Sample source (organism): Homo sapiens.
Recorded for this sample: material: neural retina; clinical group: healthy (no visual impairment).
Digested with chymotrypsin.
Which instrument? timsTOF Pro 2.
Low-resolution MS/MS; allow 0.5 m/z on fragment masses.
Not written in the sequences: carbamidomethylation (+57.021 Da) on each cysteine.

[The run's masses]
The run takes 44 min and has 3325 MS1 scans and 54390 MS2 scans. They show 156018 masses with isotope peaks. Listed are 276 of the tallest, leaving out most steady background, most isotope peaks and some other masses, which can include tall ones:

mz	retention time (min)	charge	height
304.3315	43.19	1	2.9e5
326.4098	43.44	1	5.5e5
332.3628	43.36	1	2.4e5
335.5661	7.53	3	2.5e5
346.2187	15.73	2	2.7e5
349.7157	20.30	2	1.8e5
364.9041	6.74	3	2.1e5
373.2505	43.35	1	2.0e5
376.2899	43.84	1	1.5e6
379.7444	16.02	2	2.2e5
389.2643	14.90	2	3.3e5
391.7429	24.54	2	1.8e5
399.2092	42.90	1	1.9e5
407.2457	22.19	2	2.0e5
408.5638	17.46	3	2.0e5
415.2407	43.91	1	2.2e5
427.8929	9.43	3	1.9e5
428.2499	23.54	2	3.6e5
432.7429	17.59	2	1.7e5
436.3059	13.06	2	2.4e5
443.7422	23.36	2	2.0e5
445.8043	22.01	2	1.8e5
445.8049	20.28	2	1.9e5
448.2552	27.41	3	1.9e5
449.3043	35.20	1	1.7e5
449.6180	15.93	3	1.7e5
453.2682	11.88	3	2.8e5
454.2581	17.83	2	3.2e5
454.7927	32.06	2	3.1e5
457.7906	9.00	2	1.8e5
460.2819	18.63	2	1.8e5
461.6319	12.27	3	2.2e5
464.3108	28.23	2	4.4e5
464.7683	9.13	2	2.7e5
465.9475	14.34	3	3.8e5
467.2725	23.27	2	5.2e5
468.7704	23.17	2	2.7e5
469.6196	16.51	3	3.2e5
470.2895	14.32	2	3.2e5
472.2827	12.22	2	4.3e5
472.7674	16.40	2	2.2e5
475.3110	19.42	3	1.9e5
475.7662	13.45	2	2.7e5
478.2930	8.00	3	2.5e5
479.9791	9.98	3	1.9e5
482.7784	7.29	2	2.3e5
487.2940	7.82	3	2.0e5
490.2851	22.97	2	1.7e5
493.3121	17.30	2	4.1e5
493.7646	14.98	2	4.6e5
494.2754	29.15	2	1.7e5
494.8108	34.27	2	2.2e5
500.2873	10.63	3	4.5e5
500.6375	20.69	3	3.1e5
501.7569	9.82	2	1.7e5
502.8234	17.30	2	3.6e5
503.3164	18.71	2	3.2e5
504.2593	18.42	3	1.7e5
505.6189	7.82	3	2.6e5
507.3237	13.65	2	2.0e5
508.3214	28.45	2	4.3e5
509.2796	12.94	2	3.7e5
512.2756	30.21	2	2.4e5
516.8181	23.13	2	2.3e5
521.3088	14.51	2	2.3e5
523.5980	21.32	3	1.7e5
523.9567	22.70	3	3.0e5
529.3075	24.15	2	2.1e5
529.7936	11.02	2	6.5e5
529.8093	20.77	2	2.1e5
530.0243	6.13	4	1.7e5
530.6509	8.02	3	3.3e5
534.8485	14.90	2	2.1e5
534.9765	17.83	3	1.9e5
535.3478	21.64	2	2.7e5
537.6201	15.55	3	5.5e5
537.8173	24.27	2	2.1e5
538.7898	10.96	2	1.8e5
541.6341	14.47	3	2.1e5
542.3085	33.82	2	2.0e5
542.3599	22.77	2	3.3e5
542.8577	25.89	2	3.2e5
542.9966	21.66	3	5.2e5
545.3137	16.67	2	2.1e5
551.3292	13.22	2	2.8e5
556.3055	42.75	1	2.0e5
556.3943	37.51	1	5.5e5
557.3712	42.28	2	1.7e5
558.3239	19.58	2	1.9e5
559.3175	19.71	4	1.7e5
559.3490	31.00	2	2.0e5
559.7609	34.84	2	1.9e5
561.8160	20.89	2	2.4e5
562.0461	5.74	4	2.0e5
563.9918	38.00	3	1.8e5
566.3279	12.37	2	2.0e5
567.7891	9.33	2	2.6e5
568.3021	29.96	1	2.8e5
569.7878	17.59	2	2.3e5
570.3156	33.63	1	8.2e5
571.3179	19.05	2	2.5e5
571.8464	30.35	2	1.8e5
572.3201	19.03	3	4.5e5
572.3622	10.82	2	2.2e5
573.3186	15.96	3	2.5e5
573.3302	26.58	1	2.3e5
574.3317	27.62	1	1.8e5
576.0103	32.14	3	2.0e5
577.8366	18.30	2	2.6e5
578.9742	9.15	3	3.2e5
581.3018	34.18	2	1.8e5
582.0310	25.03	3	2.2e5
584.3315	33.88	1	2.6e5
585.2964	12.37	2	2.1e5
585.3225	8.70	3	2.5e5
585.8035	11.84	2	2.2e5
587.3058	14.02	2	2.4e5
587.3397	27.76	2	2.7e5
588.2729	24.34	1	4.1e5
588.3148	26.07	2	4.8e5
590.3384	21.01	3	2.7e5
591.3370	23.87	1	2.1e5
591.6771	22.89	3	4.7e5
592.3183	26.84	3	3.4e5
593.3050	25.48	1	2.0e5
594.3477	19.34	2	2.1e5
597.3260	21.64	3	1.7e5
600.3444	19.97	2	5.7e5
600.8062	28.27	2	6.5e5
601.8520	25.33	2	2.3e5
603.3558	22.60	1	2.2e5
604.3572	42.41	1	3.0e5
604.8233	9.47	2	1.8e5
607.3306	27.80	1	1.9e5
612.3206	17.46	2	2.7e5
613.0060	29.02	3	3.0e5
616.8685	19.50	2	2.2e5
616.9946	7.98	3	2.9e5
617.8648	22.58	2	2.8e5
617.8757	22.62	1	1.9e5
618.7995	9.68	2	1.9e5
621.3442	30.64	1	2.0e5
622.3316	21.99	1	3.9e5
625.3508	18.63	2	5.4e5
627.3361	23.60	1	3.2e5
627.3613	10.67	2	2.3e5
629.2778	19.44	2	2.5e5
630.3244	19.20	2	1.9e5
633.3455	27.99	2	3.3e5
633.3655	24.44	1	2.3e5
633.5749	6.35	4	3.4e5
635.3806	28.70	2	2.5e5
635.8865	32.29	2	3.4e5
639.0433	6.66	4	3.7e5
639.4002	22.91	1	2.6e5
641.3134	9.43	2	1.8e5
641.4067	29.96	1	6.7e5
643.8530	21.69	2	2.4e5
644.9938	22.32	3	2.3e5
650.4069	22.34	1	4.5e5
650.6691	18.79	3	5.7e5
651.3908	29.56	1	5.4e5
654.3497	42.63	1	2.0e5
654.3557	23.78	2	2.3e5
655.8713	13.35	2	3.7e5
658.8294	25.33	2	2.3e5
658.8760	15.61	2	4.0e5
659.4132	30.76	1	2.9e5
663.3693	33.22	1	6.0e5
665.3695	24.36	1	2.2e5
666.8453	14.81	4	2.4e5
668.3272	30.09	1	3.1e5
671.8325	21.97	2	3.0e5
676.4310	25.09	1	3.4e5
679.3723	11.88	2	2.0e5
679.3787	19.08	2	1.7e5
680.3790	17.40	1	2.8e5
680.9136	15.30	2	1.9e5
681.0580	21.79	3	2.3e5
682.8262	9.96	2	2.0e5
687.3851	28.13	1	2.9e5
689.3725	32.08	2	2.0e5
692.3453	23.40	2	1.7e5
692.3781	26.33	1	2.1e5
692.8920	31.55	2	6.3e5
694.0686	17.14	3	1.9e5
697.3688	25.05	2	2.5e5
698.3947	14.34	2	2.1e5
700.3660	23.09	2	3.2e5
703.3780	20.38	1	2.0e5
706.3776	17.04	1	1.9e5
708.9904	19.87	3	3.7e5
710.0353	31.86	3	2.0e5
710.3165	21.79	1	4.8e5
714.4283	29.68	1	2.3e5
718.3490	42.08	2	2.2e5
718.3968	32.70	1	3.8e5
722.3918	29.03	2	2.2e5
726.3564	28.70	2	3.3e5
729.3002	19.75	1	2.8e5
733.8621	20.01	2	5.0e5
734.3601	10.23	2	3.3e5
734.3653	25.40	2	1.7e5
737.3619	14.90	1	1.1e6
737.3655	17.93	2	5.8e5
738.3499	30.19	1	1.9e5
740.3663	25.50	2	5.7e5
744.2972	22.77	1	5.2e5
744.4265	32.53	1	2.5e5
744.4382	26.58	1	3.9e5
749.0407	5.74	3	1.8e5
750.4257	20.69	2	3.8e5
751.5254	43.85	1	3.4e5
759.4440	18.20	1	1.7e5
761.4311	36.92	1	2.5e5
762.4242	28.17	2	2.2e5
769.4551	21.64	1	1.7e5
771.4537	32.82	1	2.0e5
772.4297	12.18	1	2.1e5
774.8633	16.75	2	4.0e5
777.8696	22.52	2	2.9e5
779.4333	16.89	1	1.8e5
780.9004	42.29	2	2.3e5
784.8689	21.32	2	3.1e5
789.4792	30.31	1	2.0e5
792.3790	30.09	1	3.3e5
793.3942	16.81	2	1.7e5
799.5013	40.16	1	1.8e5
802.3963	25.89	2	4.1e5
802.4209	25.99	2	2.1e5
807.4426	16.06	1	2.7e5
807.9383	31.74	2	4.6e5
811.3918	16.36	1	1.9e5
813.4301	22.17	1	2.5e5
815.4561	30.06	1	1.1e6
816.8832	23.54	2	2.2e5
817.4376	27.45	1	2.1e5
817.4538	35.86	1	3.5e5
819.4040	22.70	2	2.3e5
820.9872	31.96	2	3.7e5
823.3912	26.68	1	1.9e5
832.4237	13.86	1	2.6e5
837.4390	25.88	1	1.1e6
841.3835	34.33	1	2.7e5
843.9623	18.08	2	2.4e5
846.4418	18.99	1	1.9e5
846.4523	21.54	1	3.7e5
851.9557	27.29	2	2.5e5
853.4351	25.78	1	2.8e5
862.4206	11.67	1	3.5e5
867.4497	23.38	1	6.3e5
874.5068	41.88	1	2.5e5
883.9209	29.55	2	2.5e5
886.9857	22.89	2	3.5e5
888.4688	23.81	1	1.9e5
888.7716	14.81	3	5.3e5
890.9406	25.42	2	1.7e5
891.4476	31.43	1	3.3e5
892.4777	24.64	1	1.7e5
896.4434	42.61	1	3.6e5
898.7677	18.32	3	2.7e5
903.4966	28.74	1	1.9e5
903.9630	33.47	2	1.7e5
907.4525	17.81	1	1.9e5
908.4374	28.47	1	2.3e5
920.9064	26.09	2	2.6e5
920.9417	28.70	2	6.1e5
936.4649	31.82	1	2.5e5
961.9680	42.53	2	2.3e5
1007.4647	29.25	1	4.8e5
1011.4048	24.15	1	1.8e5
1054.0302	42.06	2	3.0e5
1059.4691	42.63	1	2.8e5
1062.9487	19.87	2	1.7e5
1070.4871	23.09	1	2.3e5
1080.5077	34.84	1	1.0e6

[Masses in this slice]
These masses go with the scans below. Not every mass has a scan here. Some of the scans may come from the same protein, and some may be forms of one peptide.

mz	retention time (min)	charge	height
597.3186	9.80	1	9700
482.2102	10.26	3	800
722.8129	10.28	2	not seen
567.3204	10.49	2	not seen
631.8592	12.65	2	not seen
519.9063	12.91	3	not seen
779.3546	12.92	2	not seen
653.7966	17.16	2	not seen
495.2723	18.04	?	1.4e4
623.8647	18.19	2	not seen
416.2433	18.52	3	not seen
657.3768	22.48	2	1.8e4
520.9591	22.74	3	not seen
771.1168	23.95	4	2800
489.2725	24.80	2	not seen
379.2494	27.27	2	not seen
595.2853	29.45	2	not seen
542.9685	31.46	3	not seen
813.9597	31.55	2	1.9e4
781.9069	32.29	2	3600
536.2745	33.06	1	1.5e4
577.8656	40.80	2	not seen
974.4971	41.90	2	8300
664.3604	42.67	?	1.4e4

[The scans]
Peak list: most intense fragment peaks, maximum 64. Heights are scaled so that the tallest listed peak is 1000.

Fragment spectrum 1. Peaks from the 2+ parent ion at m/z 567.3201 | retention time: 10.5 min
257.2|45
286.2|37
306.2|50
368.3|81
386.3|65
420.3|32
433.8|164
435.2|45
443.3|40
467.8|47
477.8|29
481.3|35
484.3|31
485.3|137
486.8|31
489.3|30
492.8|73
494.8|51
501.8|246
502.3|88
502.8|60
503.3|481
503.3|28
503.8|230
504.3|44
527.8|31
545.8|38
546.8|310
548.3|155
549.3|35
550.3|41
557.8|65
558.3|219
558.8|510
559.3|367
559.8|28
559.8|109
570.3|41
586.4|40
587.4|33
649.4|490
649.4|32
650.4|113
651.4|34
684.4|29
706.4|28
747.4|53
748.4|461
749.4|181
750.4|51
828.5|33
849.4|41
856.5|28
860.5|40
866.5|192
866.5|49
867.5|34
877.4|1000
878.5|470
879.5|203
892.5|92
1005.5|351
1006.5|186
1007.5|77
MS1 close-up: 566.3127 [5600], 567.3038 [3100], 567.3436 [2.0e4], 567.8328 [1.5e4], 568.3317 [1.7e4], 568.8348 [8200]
Sequences that fit: {"KKEVTLERM": "high, 99%"}
Source protein: Guanine nucleotide-binding protein G(T) subunit gamma-T1 (GNGT1, P63211)
Assignments:
mz,ion
257.2,b2
306.2,y2
368.3,b3-18
386.3,b3
435.2,y3
485.3,b4
503.3,y8^2+
548.3,y4
549.3,y4 13C
558.3,prec-18^2+
586.4,b5
649.4,y5
748.4,y6
749.4,y6 13C
828.5,b7
860.5,y7-17
877.4,y7
878.5,y7 13C
1005.5,y8
1006.5,y8 13C

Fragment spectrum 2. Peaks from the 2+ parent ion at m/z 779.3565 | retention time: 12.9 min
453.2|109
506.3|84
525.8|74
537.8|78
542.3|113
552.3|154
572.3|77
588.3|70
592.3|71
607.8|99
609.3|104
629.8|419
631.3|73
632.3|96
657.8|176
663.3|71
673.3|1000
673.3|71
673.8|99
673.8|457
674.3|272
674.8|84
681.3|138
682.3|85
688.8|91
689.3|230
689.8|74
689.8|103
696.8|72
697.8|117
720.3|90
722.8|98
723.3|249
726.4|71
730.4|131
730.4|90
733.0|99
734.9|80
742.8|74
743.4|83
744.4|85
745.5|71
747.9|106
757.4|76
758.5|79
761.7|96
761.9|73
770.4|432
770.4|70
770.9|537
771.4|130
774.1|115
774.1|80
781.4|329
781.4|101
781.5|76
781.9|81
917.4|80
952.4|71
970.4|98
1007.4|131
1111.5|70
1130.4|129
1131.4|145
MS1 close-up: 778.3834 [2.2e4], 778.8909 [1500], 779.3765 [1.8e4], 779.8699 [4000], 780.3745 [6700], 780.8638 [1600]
Sequences that fit: {"LVSKCCEEVRDY": "high, 99%"}
Source protein: Guanine nucleotide-binding protein G(T) subunit gamma-T1 (GNGT1, P63211)
Assignments:
mz,ion
453.2,y3
552.3,y4
588.3,b5
629.8,y9^2+
663.3,y5-18
673.3,y10^2+
681.3,y5
722.8,y11^2+
730.4,b6-18
770.4,prec-18^2+
952.4,y7-18
970.4,y7
1130.4,y8

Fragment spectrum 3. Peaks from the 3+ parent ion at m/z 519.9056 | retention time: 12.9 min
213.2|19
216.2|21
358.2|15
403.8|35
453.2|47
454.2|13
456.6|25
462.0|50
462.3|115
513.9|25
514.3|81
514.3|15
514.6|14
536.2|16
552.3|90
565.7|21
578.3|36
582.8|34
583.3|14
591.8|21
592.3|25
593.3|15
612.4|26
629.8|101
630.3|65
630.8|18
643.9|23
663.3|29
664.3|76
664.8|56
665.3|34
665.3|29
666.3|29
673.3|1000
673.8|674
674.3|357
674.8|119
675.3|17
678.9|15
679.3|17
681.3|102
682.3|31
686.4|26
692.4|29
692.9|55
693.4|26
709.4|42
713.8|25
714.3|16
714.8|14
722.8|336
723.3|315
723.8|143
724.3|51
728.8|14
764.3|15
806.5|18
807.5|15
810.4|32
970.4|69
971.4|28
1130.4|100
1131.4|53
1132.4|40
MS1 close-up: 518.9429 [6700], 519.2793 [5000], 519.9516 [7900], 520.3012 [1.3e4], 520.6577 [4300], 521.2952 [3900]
The same neutral mass as scan 2, at another charge and at about the same time. Shared peaks include scan 2's y3, y4, y5, y7, y8, y9^2+, y10^2+ and y11^2+.
Sequences that fit: {"LVSKCCEEVRDY": "high, 99%"}
Source protein: Guanine nucleotide-binding protein G(T) subunit gamma-T1 (GNGT1, P63211)
Assignments:
mz,ion
213.2,b2
453.2,y3
454.2,y3 13C
514.3,prec-18^3+
552.3,y4
565.7,y8^2+
629.8,y9^2+
663.3,y5-18
673.3,y10^2+
681.3,y5
682.3,y5 13C
713.8,y11-18^2+
722.8,y11^2+
810.4,y6
970.4,y7
971.4,y7 13C
1130.4,y8
1131.4,y8 13C

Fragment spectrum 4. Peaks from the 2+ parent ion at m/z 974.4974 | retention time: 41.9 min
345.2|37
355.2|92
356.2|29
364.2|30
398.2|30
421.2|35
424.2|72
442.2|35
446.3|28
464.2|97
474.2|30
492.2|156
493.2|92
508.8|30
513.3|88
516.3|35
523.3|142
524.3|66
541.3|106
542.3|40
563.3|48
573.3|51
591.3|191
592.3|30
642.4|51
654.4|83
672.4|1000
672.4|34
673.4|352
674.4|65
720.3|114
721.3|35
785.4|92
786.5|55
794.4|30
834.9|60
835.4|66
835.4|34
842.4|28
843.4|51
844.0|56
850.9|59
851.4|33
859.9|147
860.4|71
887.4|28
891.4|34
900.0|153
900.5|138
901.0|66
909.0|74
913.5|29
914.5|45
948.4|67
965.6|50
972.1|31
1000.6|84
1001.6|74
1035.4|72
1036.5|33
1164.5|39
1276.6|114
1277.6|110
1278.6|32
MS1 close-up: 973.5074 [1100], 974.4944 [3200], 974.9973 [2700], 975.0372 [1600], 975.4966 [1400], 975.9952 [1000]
Sequences that fit: {"DFTGAVEDISKIPEQSVL": "high, 99%"}
Source protein: Aspartate aminotransferase, mitochondrial (GOT2, P00505)
Assignments:
mz,ion
364.2,b3
421.2,b4
446.3,y4
464.2,a5
474.2,b5-18
492.2,b5
563.3,a6
573.3,b6-18
591.3,b6
592.3,b6 13C
654.4,y6-18
672.4,y6
720.3,b7
721.3,b7 13C
785.4,y7
786.5,y7 13C
835.4,b8
913.5,y8
948.4,b9
965.6,prec-18^2+
1000.6,y9
1035.4,b10
1036.5,b10 13C
1276.6,b12
1277.6,b12 13C

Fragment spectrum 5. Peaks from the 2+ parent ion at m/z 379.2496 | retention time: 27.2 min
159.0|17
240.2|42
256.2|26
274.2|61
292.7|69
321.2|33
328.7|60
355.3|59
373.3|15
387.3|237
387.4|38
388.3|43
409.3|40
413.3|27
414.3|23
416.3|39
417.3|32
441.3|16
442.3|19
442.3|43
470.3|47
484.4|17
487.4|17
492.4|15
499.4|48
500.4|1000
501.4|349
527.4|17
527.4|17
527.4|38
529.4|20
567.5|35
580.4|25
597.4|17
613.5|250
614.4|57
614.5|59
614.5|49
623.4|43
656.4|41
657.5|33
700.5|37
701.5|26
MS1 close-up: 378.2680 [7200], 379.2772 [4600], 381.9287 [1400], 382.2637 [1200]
Sequences that fit: {"GSLRLIV": "low, 55%", "GTVRLLV": "very low, 20%", "GSIIRVL": "very low, 10%"}
Different peptides fit this precursor.
Assignments, taking the likeliest candidate:
mz,ion
240.2,b3-18
499.4,a5
500.4,y4
501.4,y4 13C
527.4,b5
613.5,y5
614.4,y5 13C
623.4,b6-17
700.5,y6

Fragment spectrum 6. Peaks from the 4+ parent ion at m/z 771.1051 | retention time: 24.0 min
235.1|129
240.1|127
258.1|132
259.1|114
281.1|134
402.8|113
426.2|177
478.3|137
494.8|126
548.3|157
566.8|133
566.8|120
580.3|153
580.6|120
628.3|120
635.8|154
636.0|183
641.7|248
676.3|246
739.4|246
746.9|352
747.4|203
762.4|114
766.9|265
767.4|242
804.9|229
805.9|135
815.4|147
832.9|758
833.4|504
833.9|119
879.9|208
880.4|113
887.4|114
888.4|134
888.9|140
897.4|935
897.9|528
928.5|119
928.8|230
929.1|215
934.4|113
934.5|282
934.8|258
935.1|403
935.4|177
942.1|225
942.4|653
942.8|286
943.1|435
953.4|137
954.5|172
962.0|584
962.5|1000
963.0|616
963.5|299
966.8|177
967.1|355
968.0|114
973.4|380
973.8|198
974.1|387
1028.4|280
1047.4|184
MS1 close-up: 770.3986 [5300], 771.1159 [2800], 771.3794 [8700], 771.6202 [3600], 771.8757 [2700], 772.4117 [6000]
Sequences that fit: {"EQWEKDDDIEEGDLPEHKRPSAPVDF": "fairly high, 90%"}
Source protein: LRP chaperone MESD (MESD, Q14696)
Assignments:
mz,ion
240.1,b2-18
258.1,b2
281.1,y2
426.2,b3-18
548.3,y5
580.3,b9^2+
746.9,y13^2+
766.9,prec-18^4+
832.9,y15^2+
888.4,y8
897.4,y16^2+
942.4,y24^3+
962.5,y17^2+
1028.4,b8-18

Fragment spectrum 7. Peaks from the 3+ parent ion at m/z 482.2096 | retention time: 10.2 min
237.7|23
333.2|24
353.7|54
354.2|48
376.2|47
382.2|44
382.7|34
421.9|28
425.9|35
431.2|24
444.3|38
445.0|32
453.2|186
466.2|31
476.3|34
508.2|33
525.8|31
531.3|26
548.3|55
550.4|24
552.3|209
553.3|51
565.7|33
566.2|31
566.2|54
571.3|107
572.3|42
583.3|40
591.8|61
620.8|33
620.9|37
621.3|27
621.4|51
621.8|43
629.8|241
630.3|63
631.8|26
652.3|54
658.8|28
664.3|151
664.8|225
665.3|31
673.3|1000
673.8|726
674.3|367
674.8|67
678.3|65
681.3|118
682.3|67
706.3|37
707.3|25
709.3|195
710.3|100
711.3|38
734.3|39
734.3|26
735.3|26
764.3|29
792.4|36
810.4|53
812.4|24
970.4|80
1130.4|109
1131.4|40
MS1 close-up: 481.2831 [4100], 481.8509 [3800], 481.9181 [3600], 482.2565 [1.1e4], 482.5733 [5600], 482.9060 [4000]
Compared with scan 3, the neutral mass is about 113.09 Da lighter. Shared peaks include scan 3's y3, y4, y5, y6, y7, y8, y9^2+ and y10^2+.
Sequences that fit: {"VSKCCEEVRDY": "high, 99%"}
Source protein: Guanine nucleotide-binding protein G(T) subunit gamma-T1 (GNGT1, P63211)
Assignments:
mz,ion
382.7,b6^2+
453.2,y3
552.3,y4
553.3,y4 13C
629.8,y9^2+
664.3,y5-17 or y10-18^2+
673.3,y10^2+
681.3,y5
682.3,y5 13C
764.3,b6
792.4,y6-18
810.4,y6
970.4,y7
1130.4,y8
1131.4,y8 13C

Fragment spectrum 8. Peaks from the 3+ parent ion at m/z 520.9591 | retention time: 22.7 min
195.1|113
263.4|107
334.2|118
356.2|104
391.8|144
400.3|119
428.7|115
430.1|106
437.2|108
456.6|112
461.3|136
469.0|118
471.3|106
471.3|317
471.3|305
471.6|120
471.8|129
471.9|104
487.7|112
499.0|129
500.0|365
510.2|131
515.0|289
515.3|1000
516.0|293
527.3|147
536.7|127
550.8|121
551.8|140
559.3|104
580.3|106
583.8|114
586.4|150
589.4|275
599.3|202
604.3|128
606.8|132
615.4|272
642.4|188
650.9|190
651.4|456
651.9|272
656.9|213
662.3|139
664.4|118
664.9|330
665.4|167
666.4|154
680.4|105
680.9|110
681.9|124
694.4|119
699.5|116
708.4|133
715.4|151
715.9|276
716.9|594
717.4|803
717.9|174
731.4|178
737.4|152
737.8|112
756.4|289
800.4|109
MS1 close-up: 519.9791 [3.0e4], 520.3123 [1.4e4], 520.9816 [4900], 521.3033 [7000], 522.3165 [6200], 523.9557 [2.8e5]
Sequences that fit: {"KMEVDQLKKEVTL": "high, 99%"}
Source protein: Guanine nucleotide-binding protein G(T) subunit gamma-T1 (GNGT1, P63211)
Assignments:
mz,ion
461.3,y4
515.3,prec-18^3+
550.8,b9^2+
589.4,y5
615.4,b10^2+
651.4,y11^2+
664.9,b11^2+
715.4,b12^2+
716.9,y12^2+
731.4,b6

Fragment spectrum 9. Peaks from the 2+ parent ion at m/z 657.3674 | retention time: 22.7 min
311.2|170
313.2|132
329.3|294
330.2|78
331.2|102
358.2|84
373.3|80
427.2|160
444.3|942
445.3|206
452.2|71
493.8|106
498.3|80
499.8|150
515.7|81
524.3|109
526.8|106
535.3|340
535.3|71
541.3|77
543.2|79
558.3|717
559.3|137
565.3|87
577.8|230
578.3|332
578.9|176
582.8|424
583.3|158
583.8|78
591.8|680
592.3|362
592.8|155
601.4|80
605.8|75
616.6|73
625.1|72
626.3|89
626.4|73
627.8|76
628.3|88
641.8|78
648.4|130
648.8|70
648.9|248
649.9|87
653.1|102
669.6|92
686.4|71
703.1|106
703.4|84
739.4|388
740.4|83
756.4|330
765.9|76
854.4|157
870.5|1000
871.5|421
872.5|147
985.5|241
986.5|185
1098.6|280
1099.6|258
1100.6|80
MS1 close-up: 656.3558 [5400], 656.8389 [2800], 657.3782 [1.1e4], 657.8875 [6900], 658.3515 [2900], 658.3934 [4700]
Sequences that fit: {"SKIDPSKPESIL": "high, 99%"}
Source protein: LRP chaperone MESD (MESD, Q14696)
Assignments:
mz,ion
311.2,b3-18
329.3,b3
427.2,b4-17
444.3,b4
445.3,b4 13C
524.3,b5-17
535.3,b10^2+
541.3,b5
558.3,y5
559.3,y5 13C
591.8,b11^2+
628.3,b6
648.4,prec-18^2+
686.4,y6
739.4,b7-17
740.4,b7-17 13C
756.4,b7
870.5,y8
871.5,y8 13C
985.5,y9
986.5,y9 13C
1098.6,y10

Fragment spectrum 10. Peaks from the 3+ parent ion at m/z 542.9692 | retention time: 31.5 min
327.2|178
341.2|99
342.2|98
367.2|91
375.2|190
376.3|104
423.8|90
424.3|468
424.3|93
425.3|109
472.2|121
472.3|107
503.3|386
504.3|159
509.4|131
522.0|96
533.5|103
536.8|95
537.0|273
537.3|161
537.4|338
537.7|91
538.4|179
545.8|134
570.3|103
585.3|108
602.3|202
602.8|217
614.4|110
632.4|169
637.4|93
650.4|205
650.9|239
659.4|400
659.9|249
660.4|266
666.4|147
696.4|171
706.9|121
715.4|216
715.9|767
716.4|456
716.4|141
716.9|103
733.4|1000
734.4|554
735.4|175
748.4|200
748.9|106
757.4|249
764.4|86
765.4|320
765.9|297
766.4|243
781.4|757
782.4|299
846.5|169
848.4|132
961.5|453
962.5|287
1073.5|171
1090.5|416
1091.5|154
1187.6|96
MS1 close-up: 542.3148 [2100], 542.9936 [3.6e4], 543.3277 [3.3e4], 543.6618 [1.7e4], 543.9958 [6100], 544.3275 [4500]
Sequences that fit: {"PVINIEDLTEKDKL": "high, 99%"}
Source protein: Guanine nucleotide-binding protein G(T) subunit gamma-T1 (GNGT1, P63211)
Assignments:
mz,ion
367.2,y6^2+
375.2,y3
423.8,y7^2+
424.3,b4
503.3,y4
504.3,y4 13C
509.4,a5
537.4,b5
545.8,y9^2+
602.3,y10^2+
614.4,y5-18
632.4,y5
659.4,y11^2+
666.4,b6
715.4,y6-18
715.9,y12^2+
733.4,y6
734.4,y6 13C
748.4,b13^2+
765.4,y13^2+
781.4,b7
782.4,b7 13C
846.5,y7
961.5,y8
962.5,y8 13C
1073.5,y9-17
1090.5,y9
1091.5,y9 13C

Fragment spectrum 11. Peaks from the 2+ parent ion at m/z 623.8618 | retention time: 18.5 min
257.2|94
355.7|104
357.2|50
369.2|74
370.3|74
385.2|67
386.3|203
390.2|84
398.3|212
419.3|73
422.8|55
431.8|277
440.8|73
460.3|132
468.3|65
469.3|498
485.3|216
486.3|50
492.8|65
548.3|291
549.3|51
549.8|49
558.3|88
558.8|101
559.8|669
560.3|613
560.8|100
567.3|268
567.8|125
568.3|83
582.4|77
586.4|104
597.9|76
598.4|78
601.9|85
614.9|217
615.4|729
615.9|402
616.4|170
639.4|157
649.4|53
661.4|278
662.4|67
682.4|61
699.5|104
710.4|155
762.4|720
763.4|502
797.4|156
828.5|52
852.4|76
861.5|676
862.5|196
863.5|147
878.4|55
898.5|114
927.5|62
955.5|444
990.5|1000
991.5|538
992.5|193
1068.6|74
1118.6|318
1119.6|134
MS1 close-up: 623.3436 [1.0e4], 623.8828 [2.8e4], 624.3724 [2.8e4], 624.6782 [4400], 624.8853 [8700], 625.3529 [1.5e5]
Against scan 1, the neutral mass is about 113.08 Da heavier. Shared peaks include that scan's b2, b3, b4, b5 and b7. Moved by the same mass: that scan's y2 to 419.3 (y3 here), y3 to 548.3 (y4 here), y4 to 661.4 (y5 here), y5 to 762.4 (y6 here), y6 to 861.5 (y7 here).
Sequences that fit: {"KKEVTLERML": "high, 99%"}
Source protein: Guanine nucleotide-binding protein G(T) subunit gamma-T1 (GNGT1, P63211)
Assignments:
mz,ion
257.2,b2
369.2,b3-17
386.3,b3
419.3,y3
468.3,b4-17
485.3,b4
486.3,b4 13C
492.8,b8^2+
548.3,y4
549.3,y4 13C
558.3,a5 or b9^2+
559.8,y9^2+
586.4,b5
614.9,prec-18^2+
661.4,y5
662.4,y5 13C
682.4,b6-17
699.5,b6
762.4,y6
828.5,b7
861.5,y7
862.5,y7 13C
990.5,y8
991.5,y8 13C
1118.6,y9
1119.6,y9 13C

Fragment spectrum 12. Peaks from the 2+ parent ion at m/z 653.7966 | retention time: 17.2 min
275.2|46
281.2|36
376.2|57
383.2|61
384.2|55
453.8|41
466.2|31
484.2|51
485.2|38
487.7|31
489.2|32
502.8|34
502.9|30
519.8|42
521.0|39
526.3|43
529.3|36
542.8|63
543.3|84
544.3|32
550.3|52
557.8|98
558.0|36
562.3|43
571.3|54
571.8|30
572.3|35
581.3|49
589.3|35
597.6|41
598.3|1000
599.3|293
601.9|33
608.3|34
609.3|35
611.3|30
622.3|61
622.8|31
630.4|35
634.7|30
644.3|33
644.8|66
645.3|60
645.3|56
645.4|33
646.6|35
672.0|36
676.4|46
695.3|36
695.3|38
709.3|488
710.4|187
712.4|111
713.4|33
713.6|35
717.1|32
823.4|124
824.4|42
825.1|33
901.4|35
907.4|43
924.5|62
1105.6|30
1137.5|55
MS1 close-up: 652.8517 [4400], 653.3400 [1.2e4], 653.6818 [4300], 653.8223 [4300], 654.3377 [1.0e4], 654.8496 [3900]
Sequences that fit: {"RYYDPKTCGF": "high, 98%"}
Source protein: Aspartate aminotransferase, mitochondrial (GOT2, P00505)
Assignments:
mz,ion
383.2,y3
484.2,y4
581.3,b4-17
598.3,b4
599.3,b4 13C
695.3,b5
709.3,y6
710.4,y6 13C
823.4,b6
907.4,b7-17
924.5,b7

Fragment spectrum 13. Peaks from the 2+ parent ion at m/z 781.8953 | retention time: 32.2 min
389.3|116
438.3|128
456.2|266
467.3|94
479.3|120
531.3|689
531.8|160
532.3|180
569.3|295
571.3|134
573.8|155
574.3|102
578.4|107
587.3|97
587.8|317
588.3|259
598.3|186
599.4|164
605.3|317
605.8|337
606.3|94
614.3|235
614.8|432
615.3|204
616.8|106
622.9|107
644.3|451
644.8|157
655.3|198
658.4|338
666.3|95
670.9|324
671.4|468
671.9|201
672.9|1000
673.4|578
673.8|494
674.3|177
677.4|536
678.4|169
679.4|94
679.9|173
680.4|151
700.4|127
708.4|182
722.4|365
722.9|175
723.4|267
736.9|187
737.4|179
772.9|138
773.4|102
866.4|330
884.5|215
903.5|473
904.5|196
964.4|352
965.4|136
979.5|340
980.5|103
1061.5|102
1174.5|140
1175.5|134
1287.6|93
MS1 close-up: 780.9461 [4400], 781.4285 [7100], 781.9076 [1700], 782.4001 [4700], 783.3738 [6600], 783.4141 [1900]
Sequences that fit: {"THVEMGPPDPILGVT": "high, 99%"}
Source protein: Aspartate aminotransferase, mitochondrial (GOT2, P00505)
Assignments:
mz,ion
389.3,y4
467.3,b4
531.3,b10^2+
587.8,b11^2+
598.3,b5
644.3,b12^2+
655.3,b6
672.9,b13^2+
722.4,b14^2+ or y14-18^2+
772.9,prec-18^2+
964.4,b9
1061.5,b10
1174.5,b11
1287.6,b12

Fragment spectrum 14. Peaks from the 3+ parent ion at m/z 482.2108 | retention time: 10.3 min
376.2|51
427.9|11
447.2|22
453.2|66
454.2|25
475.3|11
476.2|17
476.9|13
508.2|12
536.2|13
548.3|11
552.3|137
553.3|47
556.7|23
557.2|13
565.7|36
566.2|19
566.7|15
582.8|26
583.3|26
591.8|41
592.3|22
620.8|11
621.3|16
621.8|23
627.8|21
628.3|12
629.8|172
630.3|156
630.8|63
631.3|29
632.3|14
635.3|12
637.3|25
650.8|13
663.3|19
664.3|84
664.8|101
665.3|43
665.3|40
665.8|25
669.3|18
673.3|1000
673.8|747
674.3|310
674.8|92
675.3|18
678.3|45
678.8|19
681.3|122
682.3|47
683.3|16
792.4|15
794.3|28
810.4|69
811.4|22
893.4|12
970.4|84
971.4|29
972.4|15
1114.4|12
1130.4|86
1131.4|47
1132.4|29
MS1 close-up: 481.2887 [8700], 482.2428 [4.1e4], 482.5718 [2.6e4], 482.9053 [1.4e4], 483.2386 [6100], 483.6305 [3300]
Same precursor as scan 7 and at about the same time. Recurring here: that scan's y3, y4, y5, y6, y7, y8, y9^2+ and y10^2+.
Sequences that fit: {"VSKCCEEVRDY": "high, 99%"}
Source protein: Guanine nucleotide-binding protein G(T) subunit gamma-T1 (GNGT1, P63211)
Assignments:
mz,ion
453.2,y3
454.2,y3 13C
552.3,y4
553.3,y4 13C
556.7,y8-18^2+
629.8,y9^2+
635.3,b5
664.3,y5-17 or y10-18^2+
673.3,y10^2+
681.3,y5
682.3,y5 13C
810.4,y6
811.4,y6 13C
893.4,b7
970.4,y7
971.4,y7 13C
1130.4,y8
1131.4,y8 13C

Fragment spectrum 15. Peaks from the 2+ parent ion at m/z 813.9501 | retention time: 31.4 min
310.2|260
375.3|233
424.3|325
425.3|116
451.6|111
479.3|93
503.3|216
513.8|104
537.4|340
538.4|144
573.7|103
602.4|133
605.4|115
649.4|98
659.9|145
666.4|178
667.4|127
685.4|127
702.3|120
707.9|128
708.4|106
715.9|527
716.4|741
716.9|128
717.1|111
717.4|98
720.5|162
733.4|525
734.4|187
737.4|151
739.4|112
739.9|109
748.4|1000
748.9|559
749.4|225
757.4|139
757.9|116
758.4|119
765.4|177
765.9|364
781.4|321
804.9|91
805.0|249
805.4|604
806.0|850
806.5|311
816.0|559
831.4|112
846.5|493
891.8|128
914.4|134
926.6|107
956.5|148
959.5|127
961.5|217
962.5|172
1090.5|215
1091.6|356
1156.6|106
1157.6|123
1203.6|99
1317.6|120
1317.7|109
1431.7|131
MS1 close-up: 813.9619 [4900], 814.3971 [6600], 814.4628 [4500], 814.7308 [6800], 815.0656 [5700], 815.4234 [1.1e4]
Same neutral mass as scan 10, at another charge and at about the same time. Recurring here: scan 10's y4, y6, y7, y8, y9, y10^2+, y12^2+ and y13^2+.
Sequences that fit: {"PVINIEDLTEKDKL": "high, 99%"}
Source protein: Guanine nucleotide-binding protein G(T) subunit gamma-T1 (GNGT1, P63211)
Assignments:
mz,ion
310.2,b3
375.3,y3
424.3,b4
425.3,b4 13C
503.3,y4
537.4,b5
538.4,b5 13C
602.4,y10^2+
649.4,b6-17
666.4,b6
715.9,y12^2+
733.4,y6
734.4,y6 13C
748.4,b13^2+
765.4,y13^2+
781.4,b7
805.0,prec-18^2+
846.5,y7
961.5,y8
1090.5,y9
1203.6,y10
1317.6,y11

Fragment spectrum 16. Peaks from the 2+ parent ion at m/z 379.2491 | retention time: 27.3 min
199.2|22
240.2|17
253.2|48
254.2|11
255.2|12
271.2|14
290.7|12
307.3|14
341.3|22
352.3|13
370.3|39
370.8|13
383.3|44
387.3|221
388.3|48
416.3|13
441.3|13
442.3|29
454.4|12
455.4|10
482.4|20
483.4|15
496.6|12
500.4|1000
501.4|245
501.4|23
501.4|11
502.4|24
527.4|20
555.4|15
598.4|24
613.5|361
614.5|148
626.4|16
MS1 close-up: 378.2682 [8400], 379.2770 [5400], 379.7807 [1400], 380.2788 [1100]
Sequences that fit: {"GSIIRVL": "high, 98%"}
Source protein: Actin-related protein 2/3 complex subunit 5-like protein (ARPC5L, Q9BPX5)
Assignments:
mz,ion
387.3,y3
388.3,y3 13C
482.4,y4-18
500.4,y4
501.4,y4 13C
598.4,a6
613.5,y5
614.5,y5 13C

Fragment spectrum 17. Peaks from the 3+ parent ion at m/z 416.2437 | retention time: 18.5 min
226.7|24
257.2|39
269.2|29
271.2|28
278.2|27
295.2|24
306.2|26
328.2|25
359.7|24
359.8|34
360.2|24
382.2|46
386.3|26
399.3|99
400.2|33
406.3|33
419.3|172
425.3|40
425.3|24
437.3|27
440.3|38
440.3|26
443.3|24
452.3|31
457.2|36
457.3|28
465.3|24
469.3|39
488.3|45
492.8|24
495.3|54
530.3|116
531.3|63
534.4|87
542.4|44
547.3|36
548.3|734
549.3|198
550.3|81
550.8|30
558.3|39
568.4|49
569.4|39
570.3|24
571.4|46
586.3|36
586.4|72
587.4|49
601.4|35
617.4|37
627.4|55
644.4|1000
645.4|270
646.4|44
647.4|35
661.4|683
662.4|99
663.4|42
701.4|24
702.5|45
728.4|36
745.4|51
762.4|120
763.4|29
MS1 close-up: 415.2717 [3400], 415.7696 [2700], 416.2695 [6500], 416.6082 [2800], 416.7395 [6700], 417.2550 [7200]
The same neutral mass as scan 11, in a different charge state and at about the same time. Recurring here: scan 11's b2, b3, b5, y3, y4, y5 and y6.
Sequences that fit: {"KKEVTLERML": "high, 99%"}
Source protein: Guanine nucleotide-binding protein G(T) subunit gamma-T1 (GNGT1, P63211)
Assignments:
mz,ion
257.2,b2
386.3,b3
419.3,y3
530.3,y4-18
548.3,y4
549.3,y4 13C
586.4,b5
644.4,y5-17
645.4,y5-17 13C
661.4,y5
662.4,y5 13C
762.4,y6
763.4,y6 13C

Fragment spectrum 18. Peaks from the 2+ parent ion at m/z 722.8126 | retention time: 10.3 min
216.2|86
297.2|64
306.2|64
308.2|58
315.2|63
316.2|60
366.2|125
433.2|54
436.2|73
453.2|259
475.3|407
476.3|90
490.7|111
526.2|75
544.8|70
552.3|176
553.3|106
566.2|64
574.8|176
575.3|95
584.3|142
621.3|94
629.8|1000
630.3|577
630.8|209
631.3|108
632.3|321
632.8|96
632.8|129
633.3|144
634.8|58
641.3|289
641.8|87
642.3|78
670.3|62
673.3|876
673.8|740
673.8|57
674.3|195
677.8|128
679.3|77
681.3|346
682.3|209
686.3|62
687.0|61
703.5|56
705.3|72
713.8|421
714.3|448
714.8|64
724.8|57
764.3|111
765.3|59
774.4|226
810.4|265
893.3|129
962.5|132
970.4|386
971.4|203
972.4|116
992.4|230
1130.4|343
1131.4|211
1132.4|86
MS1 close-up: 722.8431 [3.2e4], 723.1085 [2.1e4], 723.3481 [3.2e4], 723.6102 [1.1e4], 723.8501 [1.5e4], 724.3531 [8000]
Same neutral mass as scan 14, in a different charge state and at about the same time. The peaks in common include that scan's y3, y4, y5, y6, y7, y8, y9^2+ and y10^2+.
Sequences that fit: {"VSKCCEEVRDY": "high, 99%"}
Source protein: Guanine nucleotide-binding protein G(T) subunit gamma-T1 (GNGT1, P63211)
Assignments:
mz,ion
315.2,b3
436.2,y3-17
453.2,y3
475.3,b4
476.3,b4 13C
552.3,y4
574.8,b9^2+
629.8,y9^2+
632.3,b10^2+
673.3,y10^2+
681.3,y5
713.8,prec-18^2+
764.3,b6
765.3,b6 13C
810.4,y6
893.3,b7
970.4,y7
971.4,y7 13C
992.4,b8
1130.4,y8
1131.4,y8 13C

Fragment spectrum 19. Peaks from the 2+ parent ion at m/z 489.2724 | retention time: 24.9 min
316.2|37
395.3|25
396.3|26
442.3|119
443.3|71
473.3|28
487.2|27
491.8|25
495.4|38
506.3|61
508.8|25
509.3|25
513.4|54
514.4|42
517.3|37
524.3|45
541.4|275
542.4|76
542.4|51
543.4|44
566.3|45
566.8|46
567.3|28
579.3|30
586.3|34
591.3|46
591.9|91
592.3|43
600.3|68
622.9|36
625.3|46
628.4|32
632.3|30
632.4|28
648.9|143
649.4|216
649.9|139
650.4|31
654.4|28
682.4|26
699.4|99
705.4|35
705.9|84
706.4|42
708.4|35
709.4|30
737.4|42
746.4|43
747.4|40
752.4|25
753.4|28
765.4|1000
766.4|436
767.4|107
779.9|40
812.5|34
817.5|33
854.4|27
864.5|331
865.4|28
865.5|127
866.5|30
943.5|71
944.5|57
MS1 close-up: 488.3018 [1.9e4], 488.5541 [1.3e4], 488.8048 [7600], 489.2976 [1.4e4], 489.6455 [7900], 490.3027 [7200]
Sequences that fit: {"IVGSDRAIF": "high, 99%"}
Source protein: LRP chaperone MESD (MESD, Q14696)
Assignments:
mz,ion
506.3,y4
628.4,b6
682.4,b7-17
699.4,b7
708.4,y6
765.4,y7
766.4,y7 13C
812.5,b8
864.5,y8
865.4,y8 13C

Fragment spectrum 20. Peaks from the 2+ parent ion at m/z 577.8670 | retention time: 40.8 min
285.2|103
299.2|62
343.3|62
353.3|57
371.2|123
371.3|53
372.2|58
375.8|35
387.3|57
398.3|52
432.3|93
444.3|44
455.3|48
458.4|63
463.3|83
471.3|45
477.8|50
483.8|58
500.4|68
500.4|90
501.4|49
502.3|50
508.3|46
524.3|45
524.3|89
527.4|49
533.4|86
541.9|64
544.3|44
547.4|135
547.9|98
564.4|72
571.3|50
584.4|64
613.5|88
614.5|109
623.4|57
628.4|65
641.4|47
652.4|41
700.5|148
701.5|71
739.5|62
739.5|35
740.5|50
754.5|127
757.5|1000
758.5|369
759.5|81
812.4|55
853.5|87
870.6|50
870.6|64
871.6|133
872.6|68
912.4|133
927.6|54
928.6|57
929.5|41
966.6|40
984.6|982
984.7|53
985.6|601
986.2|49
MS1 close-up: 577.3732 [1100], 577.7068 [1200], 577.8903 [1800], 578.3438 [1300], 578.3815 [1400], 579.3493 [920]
Against scan 16, the neutral mass is about 397.24 Da heavier. Shared peaks include scan 16's y3, y4 and y5.
Sequences that fit: {"AVGGLGSIIRVL": "high, 99%"}
Source protein: Actin-related protein 2/3 complex subunit 5-like protein (ARPC5L, Q9BPX5)
Assignments:
mz,ion
285.2,b4
387.3,y3
398.3,b5
455.3,b6
500.4,y4
524.3,b7-18
533.4,y11-18^2+
613.5,y5
700.5,y6
701.5,y6 13C
739.5,y7-18
757.5,y7
758.5,y7 13C
853.5,y8-17
870.6,y8
927.6,y9
966.6,y10-18
984.6,y10

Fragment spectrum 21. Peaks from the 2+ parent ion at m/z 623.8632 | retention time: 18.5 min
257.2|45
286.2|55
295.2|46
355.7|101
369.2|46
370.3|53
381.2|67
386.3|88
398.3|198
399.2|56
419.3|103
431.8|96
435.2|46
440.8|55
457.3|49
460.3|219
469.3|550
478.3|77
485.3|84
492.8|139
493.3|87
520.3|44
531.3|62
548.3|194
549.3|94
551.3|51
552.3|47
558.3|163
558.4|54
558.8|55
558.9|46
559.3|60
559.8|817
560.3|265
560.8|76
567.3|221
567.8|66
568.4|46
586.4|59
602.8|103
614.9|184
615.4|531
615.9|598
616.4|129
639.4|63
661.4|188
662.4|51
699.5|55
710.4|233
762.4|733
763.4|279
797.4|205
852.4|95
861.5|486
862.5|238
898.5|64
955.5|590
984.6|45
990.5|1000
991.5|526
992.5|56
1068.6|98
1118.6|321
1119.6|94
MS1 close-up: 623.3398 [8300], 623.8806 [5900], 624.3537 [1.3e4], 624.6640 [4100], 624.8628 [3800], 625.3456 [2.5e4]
The same neutral mass as scan 17, in a different charge state and at about the same time. Shared peaks include that scan's b2, b3, b5, y3, y4, y5 and y6.
Sequences that fit: {"KKEVTLERML": "high, 99%"}
Source protein: Guanine nucleotide-binding protein G(T) subunit gamma-T1 (GNGT1, P63211)
Assignments:
mz,ion
257.2,b2
369.2,b3-17
386.3,b3
419.3,y3
457.3,a4
485.3,b4
492.8,b8^2+
531.3,y4-17
548.3,y4
549.3,y4 13C
558.3,a5 or b9^2+
559.8,y9^2+
586.4,b5
614.9,prec-18^2+
661.4,y5
662.4,y5 13C
699.5,b6
762.4,y6
763.4,y6 13C
861.5,y7
862.5,y7 13C
984.6,b8
990.5,y8
991.5,y8 13C
1118.6,y9
1119.6,y9 13C

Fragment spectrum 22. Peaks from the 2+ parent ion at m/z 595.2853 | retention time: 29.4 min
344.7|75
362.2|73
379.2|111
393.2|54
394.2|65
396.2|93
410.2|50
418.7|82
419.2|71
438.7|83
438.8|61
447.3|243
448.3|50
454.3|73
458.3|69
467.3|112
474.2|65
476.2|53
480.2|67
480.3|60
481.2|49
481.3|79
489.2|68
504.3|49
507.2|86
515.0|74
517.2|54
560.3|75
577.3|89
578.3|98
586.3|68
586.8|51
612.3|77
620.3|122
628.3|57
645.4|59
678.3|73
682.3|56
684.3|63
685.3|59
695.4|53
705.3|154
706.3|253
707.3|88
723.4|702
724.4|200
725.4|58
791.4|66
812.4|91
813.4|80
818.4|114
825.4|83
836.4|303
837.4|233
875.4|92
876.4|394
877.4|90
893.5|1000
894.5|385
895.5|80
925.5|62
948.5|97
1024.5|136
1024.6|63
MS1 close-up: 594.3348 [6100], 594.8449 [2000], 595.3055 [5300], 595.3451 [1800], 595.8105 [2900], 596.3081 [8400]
Sequences that fit: {"QHITDQIGMF": "high, 99%"}
Source protein: Aspartate aminotransferase, mitochondrial (GOT2, P00505)
Assignments:
mz,ion
362.2,b3-17
379.2,b3
418.7,b7^2+
447.3,b8^2+
467.3,y4
480.2,b4
577.3,b5-18
578.3,b5-17 or y5-17
586.3,prec-18^2+
695.4,a6
705.3,b6-18
706.3,b6-17
707.3,b6-17 13C
723.4,b6
724.4,b6 13C
818.4,b7-18
836.4,b7
875.4,b8-18
876.4,b8-17
877.4,b8-17 13C
893.5,b8
894.5,b8 13C
1024.5,b9

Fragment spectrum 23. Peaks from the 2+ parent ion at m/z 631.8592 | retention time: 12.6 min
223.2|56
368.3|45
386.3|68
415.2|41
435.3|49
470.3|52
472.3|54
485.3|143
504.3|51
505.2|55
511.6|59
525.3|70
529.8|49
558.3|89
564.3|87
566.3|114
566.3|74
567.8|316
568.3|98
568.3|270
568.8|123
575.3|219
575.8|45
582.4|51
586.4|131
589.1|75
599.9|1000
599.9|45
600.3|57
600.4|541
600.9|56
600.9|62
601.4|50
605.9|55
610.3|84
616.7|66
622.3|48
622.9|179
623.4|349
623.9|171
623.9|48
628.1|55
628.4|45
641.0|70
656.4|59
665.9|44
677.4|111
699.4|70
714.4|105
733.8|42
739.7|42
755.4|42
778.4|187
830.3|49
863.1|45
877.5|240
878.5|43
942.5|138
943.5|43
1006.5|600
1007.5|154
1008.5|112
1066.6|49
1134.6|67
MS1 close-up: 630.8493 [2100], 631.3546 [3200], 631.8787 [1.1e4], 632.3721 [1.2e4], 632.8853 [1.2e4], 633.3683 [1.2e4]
Relative to scan 21, the neutral mass is about 15.99 Da heavier. Recurring here: that scan's b3, b4, b5 and b6. Shifted by that mass: that scan's y3 to 435.3, y4 to 564.3, y5 to 677.4, y6 to 778.4, y7 to 877.5.
Sequences that fit: {"KKEVTLERM(ox)L": "high, 99%"}
Source protein: Guanine nucleotide-binding protein G(T) subunit gamma-T1 (GNGT1, P63211)
Assignments:
mz,ion
368.3,b3-18
386.3,b3
435.3,y3
485.3,b4
558.3,a5
564.3,y4
566.3,b9^2+
567.8,y9^2+
568.3,b5-18
586.4,b5
622.9,prec-18^2+
677.4,y5
699.4,b6
778.4,y6
877.5,y7
878.5,y7 13C
1006.5,y8
1007.5,y8 13C
1134.6,y9

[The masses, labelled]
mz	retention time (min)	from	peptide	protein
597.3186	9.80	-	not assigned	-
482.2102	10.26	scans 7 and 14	VSKCCEEVRDY	GNGT1
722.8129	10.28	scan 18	VSKCCEEVRDY	GNGT1
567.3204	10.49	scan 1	KKEVTLERM	GNGT1
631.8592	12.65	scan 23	KKEVTLERM(ox)L	GNGT1
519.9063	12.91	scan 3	LVSKCCEEVRDY	GNGT1
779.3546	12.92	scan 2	LVSKCCEEVRDY	GNGT1
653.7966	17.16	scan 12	RYYDPKTCGF	GOT2
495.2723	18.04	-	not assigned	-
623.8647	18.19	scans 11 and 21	KKEVTLERML	GNGT1
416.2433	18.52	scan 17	KKEVTLERML	GNGT1
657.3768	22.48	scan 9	SKIDPSKPESIL	MESD
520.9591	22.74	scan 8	KMEVDQLKKEVTL	GNGT1
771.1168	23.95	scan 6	EQWEKDDDIEEGDLPEHKRPSAPVDF	MESD
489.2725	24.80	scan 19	IVGSDRAIF	MESD
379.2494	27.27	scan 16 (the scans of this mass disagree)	GSIIRVL	ARPC5L
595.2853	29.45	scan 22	QHITDQIGMF	GOT2
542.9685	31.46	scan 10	PVINIEDLTEKDKL	GNGT1
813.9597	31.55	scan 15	PVINIEDLTEKDKL	GNGT1
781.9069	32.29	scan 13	THVEMGPPDPILGVT	GOT2
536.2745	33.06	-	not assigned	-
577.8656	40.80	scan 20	AVGGLGSIIRVL	ARPC5L
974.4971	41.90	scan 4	DFTGAVEDISKIPEQSVL	GOT2
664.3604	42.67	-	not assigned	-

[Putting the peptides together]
- Scans 1, 2, 3, 7, 8, 10, 11, 14, 15, 17, 18, 21 and 23: 6 peptides of Guanine nucleotide-binding protein G(T) subunit gamma-T1 (GNGT1, P63211). These scans cover residues 2-43 of its 74 residues.
- Scans 4, 12, 13 and 22: 4 peptides of Aspartate aminotransferase, mitochondrial (GOT2, P00505). These scans cover residues 34-48, 180-207 and 372-381 of its 430 residues.
- Scans 6, 9 and 19: 3 peptides of LRP chaperone MESD (MESD, Q14696). These scans cover residues 68-105 and 151-159 of its 234 residues.
- Scans 16 and 20: 2 peptides of Actin-related protein 2/3 complex subunit 5-like protein (ARPC5L, Q9BPX5). These scans cover residues 136-147 of its 153 residues.